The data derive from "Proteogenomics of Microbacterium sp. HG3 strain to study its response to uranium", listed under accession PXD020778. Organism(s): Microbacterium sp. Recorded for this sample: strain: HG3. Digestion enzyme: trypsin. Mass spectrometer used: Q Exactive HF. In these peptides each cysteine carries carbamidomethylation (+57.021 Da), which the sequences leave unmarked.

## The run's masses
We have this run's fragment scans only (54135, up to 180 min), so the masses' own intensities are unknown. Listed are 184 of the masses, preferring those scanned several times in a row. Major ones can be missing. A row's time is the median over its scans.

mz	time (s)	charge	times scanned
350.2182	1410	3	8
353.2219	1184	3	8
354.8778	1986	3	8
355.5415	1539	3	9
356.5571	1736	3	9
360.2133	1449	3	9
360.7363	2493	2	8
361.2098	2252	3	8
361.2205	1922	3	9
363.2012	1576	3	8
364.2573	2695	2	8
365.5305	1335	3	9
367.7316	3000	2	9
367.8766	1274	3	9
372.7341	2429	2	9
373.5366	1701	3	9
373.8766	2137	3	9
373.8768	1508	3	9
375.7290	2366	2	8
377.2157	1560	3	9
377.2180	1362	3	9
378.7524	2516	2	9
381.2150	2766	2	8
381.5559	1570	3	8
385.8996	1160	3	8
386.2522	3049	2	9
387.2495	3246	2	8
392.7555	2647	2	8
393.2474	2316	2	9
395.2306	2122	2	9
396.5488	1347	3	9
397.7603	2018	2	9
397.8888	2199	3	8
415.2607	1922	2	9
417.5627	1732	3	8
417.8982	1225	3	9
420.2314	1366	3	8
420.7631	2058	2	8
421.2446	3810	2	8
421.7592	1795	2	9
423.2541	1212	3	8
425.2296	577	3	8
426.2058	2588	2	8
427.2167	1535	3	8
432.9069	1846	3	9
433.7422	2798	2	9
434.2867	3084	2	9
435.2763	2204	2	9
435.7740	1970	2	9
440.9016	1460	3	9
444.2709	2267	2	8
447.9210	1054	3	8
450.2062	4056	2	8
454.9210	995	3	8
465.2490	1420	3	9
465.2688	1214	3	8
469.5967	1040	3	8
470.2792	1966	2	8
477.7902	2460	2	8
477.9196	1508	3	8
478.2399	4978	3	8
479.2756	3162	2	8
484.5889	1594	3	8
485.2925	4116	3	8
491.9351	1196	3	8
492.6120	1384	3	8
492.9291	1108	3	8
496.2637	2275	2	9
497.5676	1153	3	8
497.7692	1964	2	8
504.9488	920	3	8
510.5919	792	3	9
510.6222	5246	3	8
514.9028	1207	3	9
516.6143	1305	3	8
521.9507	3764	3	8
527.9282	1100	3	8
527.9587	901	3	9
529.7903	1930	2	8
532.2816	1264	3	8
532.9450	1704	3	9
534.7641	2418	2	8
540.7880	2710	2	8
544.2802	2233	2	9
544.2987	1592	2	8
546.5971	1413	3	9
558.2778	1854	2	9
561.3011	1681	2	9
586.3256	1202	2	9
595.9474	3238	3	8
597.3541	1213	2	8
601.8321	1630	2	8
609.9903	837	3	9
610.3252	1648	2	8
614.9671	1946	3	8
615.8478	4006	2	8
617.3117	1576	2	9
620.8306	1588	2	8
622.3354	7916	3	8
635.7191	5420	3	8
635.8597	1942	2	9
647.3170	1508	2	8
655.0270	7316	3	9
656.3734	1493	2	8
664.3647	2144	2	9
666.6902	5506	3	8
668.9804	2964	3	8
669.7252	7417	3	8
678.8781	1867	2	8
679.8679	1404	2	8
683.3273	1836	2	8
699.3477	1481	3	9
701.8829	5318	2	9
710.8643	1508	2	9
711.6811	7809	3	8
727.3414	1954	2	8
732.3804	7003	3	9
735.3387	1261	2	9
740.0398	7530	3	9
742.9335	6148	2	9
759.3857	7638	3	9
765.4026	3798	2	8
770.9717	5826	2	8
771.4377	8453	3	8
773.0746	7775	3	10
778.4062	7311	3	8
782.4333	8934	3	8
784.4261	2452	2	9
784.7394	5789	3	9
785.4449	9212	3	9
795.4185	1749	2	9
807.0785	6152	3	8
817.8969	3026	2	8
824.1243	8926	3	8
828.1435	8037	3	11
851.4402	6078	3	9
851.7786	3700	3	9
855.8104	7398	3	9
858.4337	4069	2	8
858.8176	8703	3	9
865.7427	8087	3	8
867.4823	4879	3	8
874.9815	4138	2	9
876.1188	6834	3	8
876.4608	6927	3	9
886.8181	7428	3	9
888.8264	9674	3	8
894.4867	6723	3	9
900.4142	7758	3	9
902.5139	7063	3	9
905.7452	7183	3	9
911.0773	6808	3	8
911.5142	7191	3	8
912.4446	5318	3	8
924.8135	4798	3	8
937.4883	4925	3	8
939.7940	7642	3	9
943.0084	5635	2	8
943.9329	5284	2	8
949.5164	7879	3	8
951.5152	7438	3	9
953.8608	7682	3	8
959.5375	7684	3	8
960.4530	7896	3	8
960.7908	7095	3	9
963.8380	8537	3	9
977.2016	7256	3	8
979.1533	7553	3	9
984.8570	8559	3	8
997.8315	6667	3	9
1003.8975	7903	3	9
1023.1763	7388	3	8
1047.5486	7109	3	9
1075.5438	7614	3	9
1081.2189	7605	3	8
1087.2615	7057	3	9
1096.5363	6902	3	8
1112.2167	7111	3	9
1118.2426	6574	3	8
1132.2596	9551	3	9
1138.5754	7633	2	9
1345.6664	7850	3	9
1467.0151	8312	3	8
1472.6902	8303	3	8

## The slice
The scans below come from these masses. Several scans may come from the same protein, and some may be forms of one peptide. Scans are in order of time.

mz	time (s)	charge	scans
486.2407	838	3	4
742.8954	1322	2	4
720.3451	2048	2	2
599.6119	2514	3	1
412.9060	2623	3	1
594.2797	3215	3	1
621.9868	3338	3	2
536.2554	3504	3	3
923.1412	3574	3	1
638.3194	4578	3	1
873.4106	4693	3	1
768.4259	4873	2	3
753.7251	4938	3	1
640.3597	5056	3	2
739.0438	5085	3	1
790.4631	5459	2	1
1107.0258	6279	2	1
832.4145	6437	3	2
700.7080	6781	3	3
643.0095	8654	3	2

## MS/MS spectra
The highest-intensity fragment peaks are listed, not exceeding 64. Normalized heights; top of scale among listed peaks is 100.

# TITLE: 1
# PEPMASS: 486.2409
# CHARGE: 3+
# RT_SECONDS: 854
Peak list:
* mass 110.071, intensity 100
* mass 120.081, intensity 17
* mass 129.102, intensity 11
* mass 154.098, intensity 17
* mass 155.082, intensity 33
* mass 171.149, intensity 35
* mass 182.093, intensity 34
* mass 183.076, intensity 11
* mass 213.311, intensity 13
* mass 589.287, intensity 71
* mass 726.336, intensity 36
Putative peptide: QAVVAFDHGYHGR
Probability correct: 0.60
Not ruled out: nothing close
Protein: 4-aminobutyrate--2-oxoglutarate transaminase (gabT, A0ACD4B3L7, Microbacterium maritypicum), if the peptide is right
Peak identities: 589.29 y_5, 726.34 y_6, 182.09 b_2-H2O, 183.08 b_2-NH3, 110.07 imm H, 120.08 imm F

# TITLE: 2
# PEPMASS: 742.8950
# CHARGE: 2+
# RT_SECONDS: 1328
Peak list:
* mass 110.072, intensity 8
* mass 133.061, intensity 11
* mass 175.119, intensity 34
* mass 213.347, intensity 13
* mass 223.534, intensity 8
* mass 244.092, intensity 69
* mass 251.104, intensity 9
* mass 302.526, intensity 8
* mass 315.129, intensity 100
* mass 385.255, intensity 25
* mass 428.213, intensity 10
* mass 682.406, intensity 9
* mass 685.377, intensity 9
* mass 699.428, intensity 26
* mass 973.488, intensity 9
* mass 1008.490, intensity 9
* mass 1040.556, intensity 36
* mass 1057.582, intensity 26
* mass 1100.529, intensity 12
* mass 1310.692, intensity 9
Putative peptide: DQAIATADSARPLR
Probability correct: 0.99
Not ruled out: nothing close
Peak identities: 175.12 y_1, 385.26 y_3, 699.43 y_6, 1057.58 y_10, 685.38 y_13²⁺, 244.09 b_2, 315.13 b_3, 428.21 b_4, 1100.53 b_11, 682.41 y_6-NH3, 1040.56 y_10-NH3

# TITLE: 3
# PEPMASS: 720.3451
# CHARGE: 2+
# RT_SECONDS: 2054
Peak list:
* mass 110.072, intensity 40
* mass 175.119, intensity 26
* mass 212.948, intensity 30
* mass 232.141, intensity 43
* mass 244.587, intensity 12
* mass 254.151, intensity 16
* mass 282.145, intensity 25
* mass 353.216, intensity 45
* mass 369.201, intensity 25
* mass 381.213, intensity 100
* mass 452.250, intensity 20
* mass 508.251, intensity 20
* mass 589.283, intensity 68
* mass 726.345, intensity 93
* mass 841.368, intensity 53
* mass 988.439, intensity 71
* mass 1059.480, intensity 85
Putative peptide: [Gln->pyro-Glu]-QAVVAFDHGYHGR
Probability correct: 0.99
Not ruled out: nothing close
Protein: 4-aminobutyrate--2-oxoglutarate transaminase (gabT, A0ACD4B3L7, Microbacterium maritypicum)
Peak identities: 175.12 y_1, 232.14 y_2, 369.20 y_3, 589.28 y_5, 726.35 y_6, 841.37 y_7, 988.44 y_8, 1059.48 y_9, 282.15 b_3, 381.21 b_4, 452.25 b_5, 254.15 a_3, 353.22 a_4, 110.07 imm H

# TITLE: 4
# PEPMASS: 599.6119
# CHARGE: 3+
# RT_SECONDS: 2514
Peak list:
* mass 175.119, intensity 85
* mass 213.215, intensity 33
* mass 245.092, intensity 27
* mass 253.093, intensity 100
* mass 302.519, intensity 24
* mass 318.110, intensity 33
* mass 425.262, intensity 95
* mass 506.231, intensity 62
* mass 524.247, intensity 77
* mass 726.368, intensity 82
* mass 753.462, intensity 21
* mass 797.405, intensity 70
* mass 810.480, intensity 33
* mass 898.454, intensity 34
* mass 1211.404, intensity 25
Putative peptide: HDVATPMM[Oxidation]TAWDLHR
Probability correct: 0.50
Not ruled out: HDVATPM[Oxidation]MTAWDLHR (0.45)
Localization is not certain.
Peak identities (best match): 175.12 y_1, 425.26 y_3, 726.37 y_5, 797.41 y_6, 898.45 y_7, 253.09 b_2, 524.25 b_5, 506.23 b_5-H2O

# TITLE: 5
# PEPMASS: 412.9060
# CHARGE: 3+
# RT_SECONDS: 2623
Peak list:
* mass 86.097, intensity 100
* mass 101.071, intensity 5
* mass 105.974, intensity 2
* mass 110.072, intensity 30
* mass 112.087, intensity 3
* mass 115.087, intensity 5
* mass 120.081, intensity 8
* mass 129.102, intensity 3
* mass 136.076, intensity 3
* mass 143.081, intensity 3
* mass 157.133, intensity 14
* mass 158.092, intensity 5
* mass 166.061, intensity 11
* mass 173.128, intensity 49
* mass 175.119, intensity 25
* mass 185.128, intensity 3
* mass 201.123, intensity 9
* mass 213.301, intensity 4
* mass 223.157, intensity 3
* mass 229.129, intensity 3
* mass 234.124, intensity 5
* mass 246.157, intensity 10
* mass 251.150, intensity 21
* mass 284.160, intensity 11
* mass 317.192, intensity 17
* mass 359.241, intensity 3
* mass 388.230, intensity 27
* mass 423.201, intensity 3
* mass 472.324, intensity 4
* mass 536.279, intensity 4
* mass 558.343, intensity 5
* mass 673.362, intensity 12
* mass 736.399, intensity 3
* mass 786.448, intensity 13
Putative peptide: TVIHLDGLAAAR
Probability correct: 0.99
Not ruled out: nothing close
Peak identities: 175.12 y_1, 246.16 y_2, 317.19 y_3, 388.23 y_4, 673.36 y_7, 786.45 y_8, 201.12 b_2, 736.40 b_7, 158.09 y_1-NH3, 229.13 y_2-NH3, 173.13 a_2, 115.09 int(AA-CO), 143.08 int(AA), 157.13 int(LA-CO), 185.13 int(LA), 223.16 int(IH-CO), 251.15 int(IH), 423.20 int(HLDG), 86.10 imm L/I, 110.07 imm H, 112.09 imm R-NH3

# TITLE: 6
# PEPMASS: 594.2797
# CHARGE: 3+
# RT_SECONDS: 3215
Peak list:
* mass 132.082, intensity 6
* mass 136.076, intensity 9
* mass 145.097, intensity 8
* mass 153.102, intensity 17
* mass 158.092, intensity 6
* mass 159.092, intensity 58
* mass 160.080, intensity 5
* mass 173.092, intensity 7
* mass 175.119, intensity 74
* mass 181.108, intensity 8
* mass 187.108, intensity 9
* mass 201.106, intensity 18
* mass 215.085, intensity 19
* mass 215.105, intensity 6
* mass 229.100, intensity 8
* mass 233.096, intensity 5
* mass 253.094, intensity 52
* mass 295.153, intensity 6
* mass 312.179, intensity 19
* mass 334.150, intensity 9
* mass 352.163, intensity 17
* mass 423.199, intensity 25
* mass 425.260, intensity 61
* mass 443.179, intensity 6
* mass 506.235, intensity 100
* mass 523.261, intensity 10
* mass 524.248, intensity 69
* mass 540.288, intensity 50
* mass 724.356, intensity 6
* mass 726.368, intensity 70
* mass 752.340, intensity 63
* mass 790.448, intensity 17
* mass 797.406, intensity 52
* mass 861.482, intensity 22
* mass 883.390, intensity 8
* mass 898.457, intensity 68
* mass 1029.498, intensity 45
Putative peptide: HDVATPMMTAWDLHR
Probability correct: 0.99
Not ruled out: nothing close
Peak identities: 175.12 y_1, 312.18 y_2, 425.26 y_3, 540.29 y_4, 726.37 y_5, 797.41 y_6, 898.46 y_7, 1029.50 y_8, 253.09 b_2, 352.16 b_3, 423.20 b_4, 524.25 b_5, 752.34 b_7, 883.39 b_8, 158.09 y_1-NH3, 295.15 y_2-NH3, 523.26 y_4-NH3, 334.15 b_3-H2O, 506.24 b_5-H2O, 145.10 int(AT-CO), 173.09 int(AT), 187.11 int(DV-CO), 201.11 int(PM-CO), 215.09 int(MT-H2O), 215.11 int(DV), 229.10 int(PM), 233.10 int(MT), 159.09 imm W

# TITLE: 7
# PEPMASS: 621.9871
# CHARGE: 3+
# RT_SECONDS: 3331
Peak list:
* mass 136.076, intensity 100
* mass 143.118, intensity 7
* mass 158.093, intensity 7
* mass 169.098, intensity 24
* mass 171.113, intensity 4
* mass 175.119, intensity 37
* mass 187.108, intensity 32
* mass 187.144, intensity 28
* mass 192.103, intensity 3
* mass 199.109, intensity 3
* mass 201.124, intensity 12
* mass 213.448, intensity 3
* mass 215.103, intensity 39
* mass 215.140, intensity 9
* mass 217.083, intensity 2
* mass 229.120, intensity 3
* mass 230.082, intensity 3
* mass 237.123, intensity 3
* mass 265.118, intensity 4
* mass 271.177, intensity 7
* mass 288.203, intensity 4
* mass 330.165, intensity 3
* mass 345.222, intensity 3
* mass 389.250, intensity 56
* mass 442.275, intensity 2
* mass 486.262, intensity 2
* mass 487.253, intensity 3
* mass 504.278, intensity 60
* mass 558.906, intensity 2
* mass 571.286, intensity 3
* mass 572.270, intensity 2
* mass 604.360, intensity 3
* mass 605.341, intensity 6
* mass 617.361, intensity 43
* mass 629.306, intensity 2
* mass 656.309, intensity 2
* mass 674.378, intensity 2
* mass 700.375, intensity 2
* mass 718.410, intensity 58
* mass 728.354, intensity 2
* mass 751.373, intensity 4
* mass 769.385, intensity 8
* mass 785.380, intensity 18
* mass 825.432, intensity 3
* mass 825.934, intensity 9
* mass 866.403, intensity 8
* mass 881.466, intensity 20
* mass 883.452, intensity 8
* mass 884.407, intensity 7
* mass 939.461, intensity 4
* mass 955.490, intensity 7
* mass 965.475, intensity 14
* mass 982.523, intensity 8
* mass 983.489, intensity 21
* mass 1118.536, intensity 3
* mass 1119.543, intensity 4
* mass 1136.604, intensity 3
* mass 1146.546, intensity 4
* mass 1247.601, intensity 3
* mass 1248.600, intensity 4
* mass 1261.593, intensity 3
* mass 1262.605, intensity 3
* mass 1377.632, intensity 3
Putative peptide: VDIDREGPTYTIDTLR
Probability correct: 0.99
Not ruled out: nothing close
Protein: Probable nicotinate-nucleotide adenylyltransferase (nadD, A0A4Y4B385, Microbacterium maritypicum)
Peak identities: 175.12 y_1, 288.20 y_2, 389.25 y_3, 504.28 y_4, 617.36 y_5, 718.41 y_6, 881.47 y_7, 982.52 y_8, 1136.60 y_10, 825.43 y_14²⁺, 215.10 b_2, 728.35 b_6, 785.38 b_7, 983.49 b_9, 1146.55 b_10, 1247.60 b_11, 158.09 y_1-NH3, 271.18 y_2-NH3, 486.26 y_4-H2O, 487.25 y_4-NH3, 1248.60 y_11-NH3, 965.48 b_9-H2O, 187.11 a_2, 955.49 a_9, 171.11 int(PT-CO), 187.14 int(TI-CO), 199.11 int(PT), 201.12 int(DI-CO), 215.14 int(TI), 217.08 int(DT), 229.12 int(DI), 237.12 int(TY-CO), 265.12 int(TY), 330.17 int(TID), 136.08 imm Y

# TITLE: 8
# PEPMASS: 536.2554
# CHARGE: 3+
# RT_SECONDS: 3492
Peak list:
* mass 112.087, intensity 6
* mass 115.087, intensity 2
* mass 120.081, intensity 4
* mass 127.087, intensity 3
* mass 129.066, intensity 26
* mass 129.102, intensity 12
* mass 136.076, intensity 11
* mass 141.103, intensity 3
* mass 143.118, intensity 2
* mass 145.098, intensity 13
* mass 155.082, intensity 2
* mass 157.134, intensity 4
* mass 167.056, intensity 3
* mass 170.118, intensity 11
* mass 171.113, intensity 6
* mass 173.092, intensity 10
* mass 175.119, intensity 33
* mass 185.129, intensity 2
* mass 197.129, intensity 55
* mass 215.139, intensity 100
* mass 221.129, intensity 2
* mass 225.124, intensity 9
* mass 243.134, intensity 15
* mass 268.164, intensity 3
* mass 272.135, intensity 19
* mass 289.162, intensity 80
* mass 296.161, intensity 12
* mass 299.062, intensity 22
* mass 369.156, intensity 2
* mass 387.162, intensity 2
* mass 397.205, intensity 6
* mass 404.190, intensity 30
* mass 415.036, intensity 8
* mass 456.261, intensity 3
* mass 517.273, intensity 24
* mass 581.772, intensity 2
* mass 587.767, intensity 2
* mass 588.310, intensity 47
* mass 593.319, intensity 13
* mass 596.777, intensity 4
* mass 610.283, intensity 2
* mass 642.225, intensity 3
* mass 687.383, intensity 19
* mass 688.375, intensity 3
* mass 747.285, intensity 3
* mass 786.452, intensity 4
Putative peptide: unidentified

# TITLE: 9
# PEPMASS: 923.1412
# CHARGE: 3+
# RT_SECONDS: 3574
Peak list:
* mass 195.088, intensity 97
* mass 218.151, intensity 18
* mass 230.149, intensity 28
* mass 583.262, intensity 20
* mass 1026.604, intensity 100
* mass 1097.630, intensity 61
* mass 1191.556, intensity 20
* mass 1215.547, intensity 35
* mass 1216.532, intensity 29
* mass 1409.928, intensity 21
Putative peptide: GHGAM[Oxidation]IAAEFVDPETKAPNAALTAAVAK
Probability correct: 0.90
Not ruled out: nothing close
Protein: 4-aminobutyrate--2-oxoglutarate transaminase (gabT, A0ACD4B3L7, Microbacterium maritypicum)
Peak identities: 218.15 y_2, 230.15 y_5²⁺, 1026.60 y_11, 1097.63 y_12, 195.09 b_2, 583.26 b_6, 1215.55 b_12

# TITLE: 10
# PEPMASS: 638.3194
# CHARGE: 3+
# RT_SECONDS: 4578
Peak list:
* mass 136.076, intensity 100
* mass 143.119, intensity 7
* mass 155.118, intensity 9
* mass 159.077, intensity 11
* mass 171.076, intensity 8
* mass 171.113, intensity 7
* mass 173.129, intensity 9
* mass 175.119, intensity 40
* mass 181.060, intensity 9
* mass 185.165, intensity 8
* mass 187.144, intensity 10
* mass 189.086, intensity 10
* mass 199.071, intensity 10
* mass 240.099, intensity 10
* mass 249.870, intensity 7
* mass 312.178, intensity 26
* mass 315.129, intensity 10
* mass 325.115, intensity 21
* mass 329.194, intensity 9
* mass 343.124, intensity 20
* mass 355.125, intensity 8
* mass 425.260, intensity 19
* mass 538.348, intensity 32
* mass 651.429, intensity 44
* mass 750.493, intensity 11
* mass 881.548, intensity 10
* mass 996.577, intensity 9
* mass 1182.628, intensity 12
Putative peptide: ESGSIEQDADMVILLHR
Probability correct: 0.99
Not ruled out: nothing close
Protein: Replicative DNA helicase (MLI01_02240, A0A4Y4B393, Microbacterium maritypicum)
Peak identities: 175.12 y_1, 312.18 y_2, 425.26 y_3, 538.35 y_4, 651.43 y_5, 750.49 y_6, 881.55 y_7, 996.58 y_8, 1182.63 y_10, 199.07 b_2-H2O, 343.12 b_4-H2O, 189.09 a_2, 315.13 int(QDA)

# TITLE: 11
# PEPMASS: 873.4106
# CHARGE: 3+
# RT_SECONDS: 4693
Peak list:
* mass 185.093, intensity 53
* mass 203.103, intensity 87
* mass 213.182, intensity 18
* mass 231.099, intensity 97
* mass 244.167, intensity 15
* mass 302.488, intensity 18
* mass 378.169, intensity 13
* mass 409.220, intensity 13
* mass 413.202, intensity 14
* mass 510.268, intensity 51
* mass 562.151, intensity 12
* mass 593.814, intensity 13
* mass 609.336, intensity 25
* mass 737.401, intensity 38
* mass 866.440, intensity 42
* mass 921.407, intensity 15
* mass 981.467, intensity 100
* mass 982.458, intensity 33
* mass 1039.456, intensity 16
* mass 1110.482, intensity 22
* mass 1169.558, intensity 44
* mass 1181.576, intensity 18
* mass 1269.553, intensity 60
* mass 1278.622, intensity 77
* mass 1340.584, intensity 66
Putative peptide: TEFCFLDRAEAPSIDEQVTAYR
Probability correct: 0.99
Not ruled out: nothing close
Peak identities: 409.22 y_3, 510.27 y_4, 609.34 y_5, 737.40 y_6, 866.44 y_7, 981.47 y_8, 1181.58 y_10, 1278.62 y_11, 231.10 b_2, 378.17 b_3, 1269.55 b_10, 1340.58 b_11, 203.10 a_2, 185.09 int(PS), 413.20 int(PSID)

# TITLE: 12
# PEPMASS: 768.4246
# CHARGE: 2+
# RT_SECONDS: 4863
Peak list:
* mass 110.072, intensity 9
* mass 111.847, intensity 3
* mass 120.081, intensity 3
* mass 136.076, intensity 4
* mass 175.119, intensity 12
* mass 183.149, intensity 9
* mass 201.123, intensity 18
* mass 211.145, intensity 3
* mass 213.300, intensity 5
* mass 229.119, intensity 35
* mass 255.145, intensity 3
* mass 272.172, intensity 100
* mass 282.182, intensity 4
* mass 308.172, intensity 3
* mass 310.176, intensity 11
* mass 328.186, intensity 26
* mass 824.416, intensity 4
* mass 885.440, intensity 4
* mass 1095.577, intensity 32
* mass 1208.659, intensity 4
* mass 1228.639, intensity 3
Putative peptide: EVVLPLGEAIGADPR
Probability correct: 0.90
Not ruled out: nothing close
Peak identities: 175.12 y_1, 272.17 y_2, 885.44 y_9, 1095.58 y_11, 1208.66 y_12, 229.12 b_2, 328.19 b_3, 255.15 y_2-NH3, 310.18 b_3-H2O, 201.12 a_2, 183.15 int(LP-CO), 211.15 int(LP)

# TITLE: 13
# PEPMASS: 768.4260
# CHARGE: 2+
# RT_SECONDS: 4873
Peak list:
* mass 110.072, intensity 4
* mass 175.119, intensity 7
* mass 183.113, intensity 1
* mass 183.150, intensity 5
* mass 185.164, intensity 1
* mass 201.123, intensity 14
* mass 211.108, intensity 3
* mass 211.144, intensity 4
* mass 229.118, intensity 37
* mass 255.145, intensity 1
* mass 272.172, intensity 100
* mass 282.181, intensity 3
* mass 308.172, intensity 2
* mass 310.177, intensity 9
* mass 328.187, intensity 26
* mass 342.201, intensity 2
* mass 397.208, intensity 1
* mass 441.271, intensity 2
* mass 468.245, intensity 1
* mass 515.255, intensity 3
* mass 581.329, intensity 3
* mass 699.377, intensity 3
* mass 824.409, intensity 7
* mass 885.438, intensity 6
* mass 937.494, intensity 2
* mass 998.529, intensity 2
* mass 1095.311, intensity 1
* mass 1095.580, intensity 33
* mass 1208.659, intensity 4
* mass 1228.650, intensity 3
The same precursor as scan 12 and at about the same time. Recurring here: that scan's b_2, b_3, y_1, y_2, y_9, y_11 and y_12.
Putative peptide: EVVLPLGEAIGADPR
Probability correct: 0.99
Not ruled out: nothing close
Peak identities: 175.12 y_1, 272.17 y_2, 515.26 y_5, 699.38 y_7, 885.44 y_9, 998.53 y_10, 1095.58 y_11, 1208.66 y_12, 229.12 b_2, 328.19 b_3, 441.27 b_4, 255.15 y_2-NH3, 211.11 b_2-H2O, 310.18 b_3-H2O, 201.12 a_2, 183.15 int(LP-CO), 211.14 int(LP), 397.21 int(PLGE), 468.25 int(PLGEA), 581.33 int(PLGEAI)

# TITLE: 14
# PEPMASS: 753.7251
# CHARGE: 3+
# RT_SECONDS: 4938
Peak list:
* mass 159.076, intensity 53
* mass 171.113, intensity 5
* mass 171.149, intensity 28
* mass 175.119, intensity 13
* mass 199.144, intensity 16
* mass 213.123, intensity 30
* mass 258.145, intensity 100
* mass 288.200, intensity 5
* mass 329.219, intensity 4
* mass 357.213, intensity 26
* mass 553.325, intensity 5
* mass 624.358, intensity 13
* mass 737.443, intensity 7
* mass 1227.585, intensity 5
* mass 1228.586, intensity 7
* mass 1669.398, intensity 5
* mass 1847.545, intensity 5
Putative peptide: SAVVVDAEDRFTTMLAHQLR
Probability correct: 0.90
Not ruled out: nothing close
Peak identities: 175.12 y_1, 288.20 y_2, 553.33 y_4, 624.36 y_5, 737.44 y_6, 159.08 b_2, 258.15 b_3, 357.21 b_4, 329.22 a_4, 171.11 int(AV), 171.15 int(VV-CO), 199.14 int(VV)

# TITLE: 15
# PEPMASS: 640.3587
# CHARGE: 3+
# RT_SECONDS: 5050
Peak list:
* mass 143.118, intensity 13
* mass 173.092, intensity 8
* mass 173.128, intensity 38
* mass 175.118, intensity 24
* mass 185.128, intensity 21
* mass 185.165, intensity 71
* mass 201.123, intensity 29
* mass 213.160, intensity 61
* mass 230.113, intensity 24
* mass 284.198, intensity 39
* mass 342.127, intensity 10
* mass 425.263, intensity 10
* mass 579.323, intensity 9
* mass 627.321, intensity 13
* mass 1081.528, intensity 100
Putative peptide: LVALVTAGIPDEISDHLR
Probability correct: 0.90
Not ruled out: nothing close
Peak identities: 175.12 y_1, 425.26 y_3, 627.32 y_5, 1081.53 y_9, 213.16 b_2, 284.20 b_3, 185.17 a_2, 173.09 int(TA), 173.13 int(VT-CO), 185.13 int(AL), 201.12 int(VT), 230.11 int(TAG), 342.13 int(PDE)

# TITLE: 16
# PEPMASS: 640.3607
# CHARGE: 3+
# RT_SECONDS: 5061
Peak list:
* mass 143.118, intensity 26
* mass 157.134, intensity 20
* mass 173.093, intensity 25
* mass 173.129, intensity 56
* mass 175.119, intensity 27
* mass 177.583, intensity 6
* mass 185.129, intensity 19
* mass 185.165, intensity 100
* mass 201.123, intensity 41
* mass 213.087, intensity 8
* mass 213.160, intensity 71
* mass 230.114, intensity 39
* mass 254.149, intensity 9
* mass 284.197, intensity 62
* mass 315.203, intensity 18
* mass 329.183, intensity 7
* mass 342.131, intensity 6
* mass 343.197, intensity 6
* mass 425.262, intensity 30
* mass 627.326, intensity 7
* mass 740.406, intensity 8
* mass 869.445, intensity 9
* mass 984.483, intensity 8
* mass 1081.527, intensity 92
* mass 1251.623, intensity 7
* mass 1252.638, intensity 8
Same precursor as scan 15 and at about the same time. Shared peaks include scan 15's b_2, b_3, y_1, y_3, y_5 and y_9.
Putative peptide: LVALVTAGIPDEISDHLR
Probability correct: 0.99
Not ruled out: nothing close
Peak identities: 175.12 y_1, 425.26 y_3, 627.33 y_5, 740.41 y_6, 869.45 y_7, 984.48 y_8, 1081.53 y_9, 1251.62 y_11, 213.16 b_2, 284.20 b_3, 185.17 a_2, 157.13 int(AL-CO), 173.09 int(TA), 173.13 int(VT-CO), 185.13 int(AL), 201.12 int(VT), 213.09 int(PD), 230.11 int(TAG), 329.18 int(VTAG), 342.13 int(PDE), 343.20 int(TAGI), 1252.64 y_11 13C

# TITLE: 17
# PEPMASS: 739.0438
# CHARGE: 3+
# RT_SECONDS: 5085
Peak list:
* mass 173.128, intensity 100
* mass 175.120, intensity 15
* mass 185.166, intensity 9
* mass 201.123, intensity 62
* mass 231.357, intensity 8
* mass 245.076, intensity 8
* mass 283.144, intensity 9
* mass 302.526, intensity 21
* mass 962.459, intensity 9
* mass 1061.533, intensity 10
Putative peptide: SLEDIADPLSLVGSGEKEAER
Probability correct: 0.60
Not ruled out: nothing close
Peak identities: 175.12 y_1, 962.46 y_9, 1061.53 y_10, 201.12 b_2, 173.13 a_2, 245.08 int(ED)

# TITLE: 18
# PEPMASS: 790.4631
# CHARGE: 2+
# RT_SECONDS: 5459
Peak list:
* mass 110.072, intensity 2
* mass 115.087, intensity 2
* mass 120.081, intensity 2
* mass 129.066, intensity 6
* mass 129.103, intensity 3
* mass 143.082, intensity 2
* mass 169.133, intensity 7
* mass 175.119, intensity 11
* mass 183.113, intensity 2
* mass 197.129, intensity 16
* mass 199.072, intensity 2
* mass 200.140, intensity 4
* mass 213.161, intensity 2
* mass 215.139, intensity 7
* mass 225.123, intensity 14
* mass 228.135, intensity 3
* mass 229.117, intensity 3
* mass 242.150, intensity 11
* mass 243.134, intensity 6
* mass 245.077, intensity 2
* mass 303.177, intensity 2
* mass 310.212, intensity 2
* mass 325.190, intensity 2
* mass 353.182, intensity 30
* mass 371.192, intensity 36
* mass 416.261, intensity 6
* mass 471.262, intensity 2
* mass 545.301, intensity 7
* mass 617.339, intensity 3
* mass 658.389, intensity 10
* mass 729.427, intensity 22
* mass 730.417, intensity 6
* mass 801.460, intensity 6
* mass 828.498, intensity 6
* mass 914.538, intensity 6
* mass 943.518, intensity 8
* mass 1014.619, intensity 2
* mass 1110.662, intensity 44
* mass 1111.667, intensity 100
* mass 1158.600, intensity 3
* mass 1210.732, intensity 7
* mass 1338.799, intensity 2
Putative peptide: ELQVPVIALSQLNR
Probability correct: 0.99
Not ruled out: nothing close
Protein: Replicative DNA helicase (MLI01_02240, A0A4Y4B393, Microbacterium maritypicum)
Peak identities: 175.12 y_1, 617.34 y_5, 730.42 y_6, 801.46 y_7, 914.54 y_8, 1110.66 y_10, 243.13 b_2, 371.19 b_3, 225.12 b_2-H2O, 353.18 b_3-H2O, 215.14 a_2, 169.13 int(VP-CO), 197.13 int(VP), 200.14 int(QV-CO), 213.16 int(VI), 228.14 int(QV), 310.21 int(PVI)
Looks chimeric with: AAVEGLDEVDLTSQDVAIEIQR (3+, m/z 791.07): 143.08 b_2, 242.15 b_3, 303.18 y_2, 416.26 y_3, 545.30 y_4, 658.39 y_5, 729.43 y_6, 828.50 y_7, 943.52 y_8

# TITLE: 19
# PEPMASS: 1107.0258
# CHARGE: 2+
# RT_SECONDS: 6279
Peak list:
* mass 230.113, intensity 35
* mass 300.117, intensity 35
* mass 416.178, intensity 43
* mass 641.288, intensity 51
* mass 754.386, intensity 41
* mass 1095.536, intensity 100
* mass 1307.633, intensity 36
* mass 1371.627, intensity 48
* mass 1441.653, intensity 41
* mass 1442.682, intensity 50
Putative peptide: TGAADAATIAGM[Oxidation]APDEFLEAFK
Probability correct: 0.60
Not ruled out: nothing close
Peak identities: 1095.54 y_9, 1441.65 y_13, 230.11 b_3, 416.18 b_5, 641.29 b_8-H2O, 754.39 b_9-H2O

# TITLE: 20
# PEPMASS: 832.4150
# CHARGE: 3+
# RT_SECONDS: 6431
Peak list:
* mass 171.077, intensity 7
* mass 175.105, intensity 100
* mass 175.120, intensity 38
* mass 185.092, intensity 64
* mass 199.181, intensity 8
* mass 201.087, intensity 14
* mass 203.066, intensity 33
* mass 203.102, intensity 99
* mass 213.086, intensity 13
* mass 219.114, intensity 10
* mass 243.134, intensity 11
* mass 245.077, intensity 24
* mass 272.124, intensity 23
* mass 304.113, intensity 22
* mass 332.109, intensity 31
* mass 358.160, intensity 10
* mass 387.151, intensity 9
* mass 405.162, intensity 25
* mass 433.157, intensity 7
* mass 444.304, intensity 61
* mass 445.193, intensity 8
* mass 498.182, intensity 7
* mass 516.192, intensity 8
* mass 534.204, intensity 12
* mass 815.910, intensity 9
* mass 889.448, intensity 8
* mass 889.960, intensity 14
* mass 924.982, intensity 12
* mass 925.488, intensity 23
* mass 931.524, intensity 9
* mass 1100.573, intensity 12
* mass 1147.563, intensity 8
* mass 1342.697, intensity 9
Putative peptide: TTSDELAFAEAELGESLTADLRR
Probability correct: 0.90
Not ruled out: nothing close
Peak identities: 175.12 y_1, 444.30 y_3, 931.52 y_8, 815.91 y_15²⁺, 889.45 y_16²⁺, 924.98 y_17²⁺, 203.10 b_2, 405.16 b_4, 534.20 b_5, 1100.57 y_10-NH3, 1342.70 y_12-NH3, 185.09 b_2-H2O, 272.12 b_3-H2O, 387.15 b_4-H2O, 516.19 b_5-H2O, 175.11 a_2, 201.09 int(AE), 203.07 int(SD), 219.11 int(AF), 243.13 int(EL), 245.08 int(DE), 304.11 int(TSD), 332.11 int(SDE), 358.16 int(DEL), 433.16 int(TSDE), 445.19 int(SDEL), 925.49 y_17²⁺ 13C

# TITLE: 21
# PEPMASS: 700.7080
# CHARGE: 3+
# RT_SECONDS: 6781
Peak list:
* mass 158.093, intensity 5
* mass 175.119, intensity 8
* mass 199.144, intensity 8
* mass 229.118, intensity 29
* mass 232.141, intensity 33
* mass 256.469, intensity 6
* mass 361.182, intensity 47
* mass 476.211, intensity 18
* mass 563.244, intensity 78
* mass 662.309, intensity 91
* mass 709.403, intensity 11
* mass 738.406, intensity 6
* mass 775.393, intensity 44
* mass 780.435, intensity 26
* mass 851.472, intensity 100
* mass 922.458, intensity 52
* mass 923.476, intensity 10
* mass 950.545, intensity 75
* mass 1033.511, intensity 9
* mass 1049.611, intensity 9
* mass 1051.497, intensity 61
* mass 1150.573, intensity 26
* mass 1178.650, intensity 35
Putative peptide: LGRPADVAAVVEFLVSDEGR
Probability correct: 0.99
Not ruled out: nothing close
Peak identities: 175.12 y_1, 232.14 y_2, 361.18 y_3, 476.21 y_4, 563.24 y_5, 662.31 y_6, 775.39 y_7, 922.46 y_8, 1051.50 y_9, 1150.57 y_10, 709.40 b_7, 780.44 b_8, 851.47 b_9, 950.55 b_10, 1049.61 b_11, 1178.65 b_12, 158.09 y_1-NH3, 199.14 int(VV), 229.12 int(VE)

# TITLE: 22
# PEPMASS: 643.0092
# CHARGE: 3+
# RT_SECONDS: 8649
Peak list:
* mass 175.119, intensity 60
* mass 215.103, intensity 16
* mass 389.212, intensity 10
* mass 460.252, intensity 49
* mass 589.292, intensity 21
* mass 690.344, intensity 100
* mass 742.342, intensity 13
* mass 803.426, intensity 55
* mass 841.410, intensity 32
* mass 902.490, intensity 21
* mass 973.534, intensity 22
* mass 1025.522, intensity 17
Putative peptide: VDGNDVAAVLAVLTEAVDR
Probability correct: 0.99
Not ruled out: nothing close
Peak identities: 175.12 y_1, 389.21 y_3, 460.25 y_4, 589.29 y_5, 690.34 y_6, 803.43 y_7, 902.49 y_8, 973.53 y_9, 215.10 b_2, 742.34 b_8, 841.41 b_9, 1025.52 b_11

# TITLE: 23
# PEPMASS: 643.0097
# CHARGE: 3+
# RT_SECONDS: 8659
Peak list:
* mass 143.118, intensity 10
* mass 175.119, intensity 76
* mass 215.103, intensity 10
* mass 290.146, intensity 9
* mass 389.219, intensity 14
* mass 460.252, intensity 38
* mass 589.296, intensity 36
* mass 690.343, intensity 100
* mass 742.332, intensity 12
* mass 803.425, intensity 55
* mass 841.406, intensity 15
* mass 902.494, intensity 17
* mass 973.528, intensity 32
Same precursor as scan 22 and at about the same time. Recurring here: scan 22's y_1, y_3, y_4, y_5, y_6, y_7, y_8 and y_9.
Putative peptide: VDGNDVAAVLAVLTEAVDR
Probability correct: 0.99
Not ruled out: nothing close
Peak identities: 175.12 y_1, 290.15 y_2, 389.22 y_3, 460.25 y_4, 589.30 y_5, 690.34 y_6, 803.43 y_7, 902.49 y_8, 973.53 y_9, 215.10 b_2, 742.33 b_8, 841.41 b_9

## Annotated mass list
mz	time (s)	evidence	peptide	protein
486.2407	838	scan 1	QAVVAFDHGYHGR (uncertain)	gabT, if the peptide is right
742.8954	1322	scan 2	DQAIATADSARPLR	-
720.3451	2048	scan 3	[Gln->pyro-Glu]-QAVVAFDHGYHGR	gabT
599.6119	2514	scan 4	HDVATPMM[Oxidation]TAWDLHR (site uncertain)	-
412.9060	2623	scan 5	TVIHLDGLAAAR	-
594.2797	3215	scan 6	HDVATPMMTAWDLHR	-
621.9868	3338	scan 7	VDIDREGPTYTIDTLR	nadD
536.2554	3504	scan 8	unknown	-
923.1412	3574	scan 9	GHGAM[Oxidation]IAAEFVDPETKAPNAALTAAVAK	gabT
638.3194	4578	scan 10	ESGSIEQDADMVILLHR	Replicative DNA helicase (A0A4Y4B393)
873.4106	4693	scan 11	TEFCFLDRAEAPSIDEQVTAYR	-
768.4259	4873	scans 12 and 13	EVVLPLGEAIGADPR	-
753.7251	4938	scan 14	SAVVVDAEDRFTTMLAHQLR	-
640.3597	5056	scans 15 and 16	LVALVTAGIPDEISDHLR	-
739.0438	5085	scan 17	SLEDIADPLSLVGSGEKEAER (uncertain)	-
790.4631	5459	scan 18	ELQVPVIALSQLNR	Replicative DNA helicase (A0A4Y4B393)
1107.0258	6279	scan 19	TGAADAATIAGM[Oxidation]APDEFLEAFK (uncertain)	-
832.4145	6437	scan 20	TTSDELAFAEAELGESLTADLRR	-
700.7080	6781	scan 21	LGRPADVAAVVEFLVSDEGR	-
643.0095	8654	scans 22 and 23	VDGNDVAAVLAVLTEAVDR	-

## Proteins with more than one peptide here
- Scans 3 and 9: 2 peptides of 4-aminobutyrate--2-oxoglutarate transaminase (gabT, A0ACD4B3L7, Microbacterium maritypicum). These scans cover residues 158-170 and 380-407 of its 454 residues. Scan 1 may belong here too.
- Scans 10 and 18: 2 peptides of Replicative DNA helicase (MLI01_02240, A0A4Y4B393, Microbacterium maritypicum). These scans cover residues 362-375 and 392-408 of its 457 residues.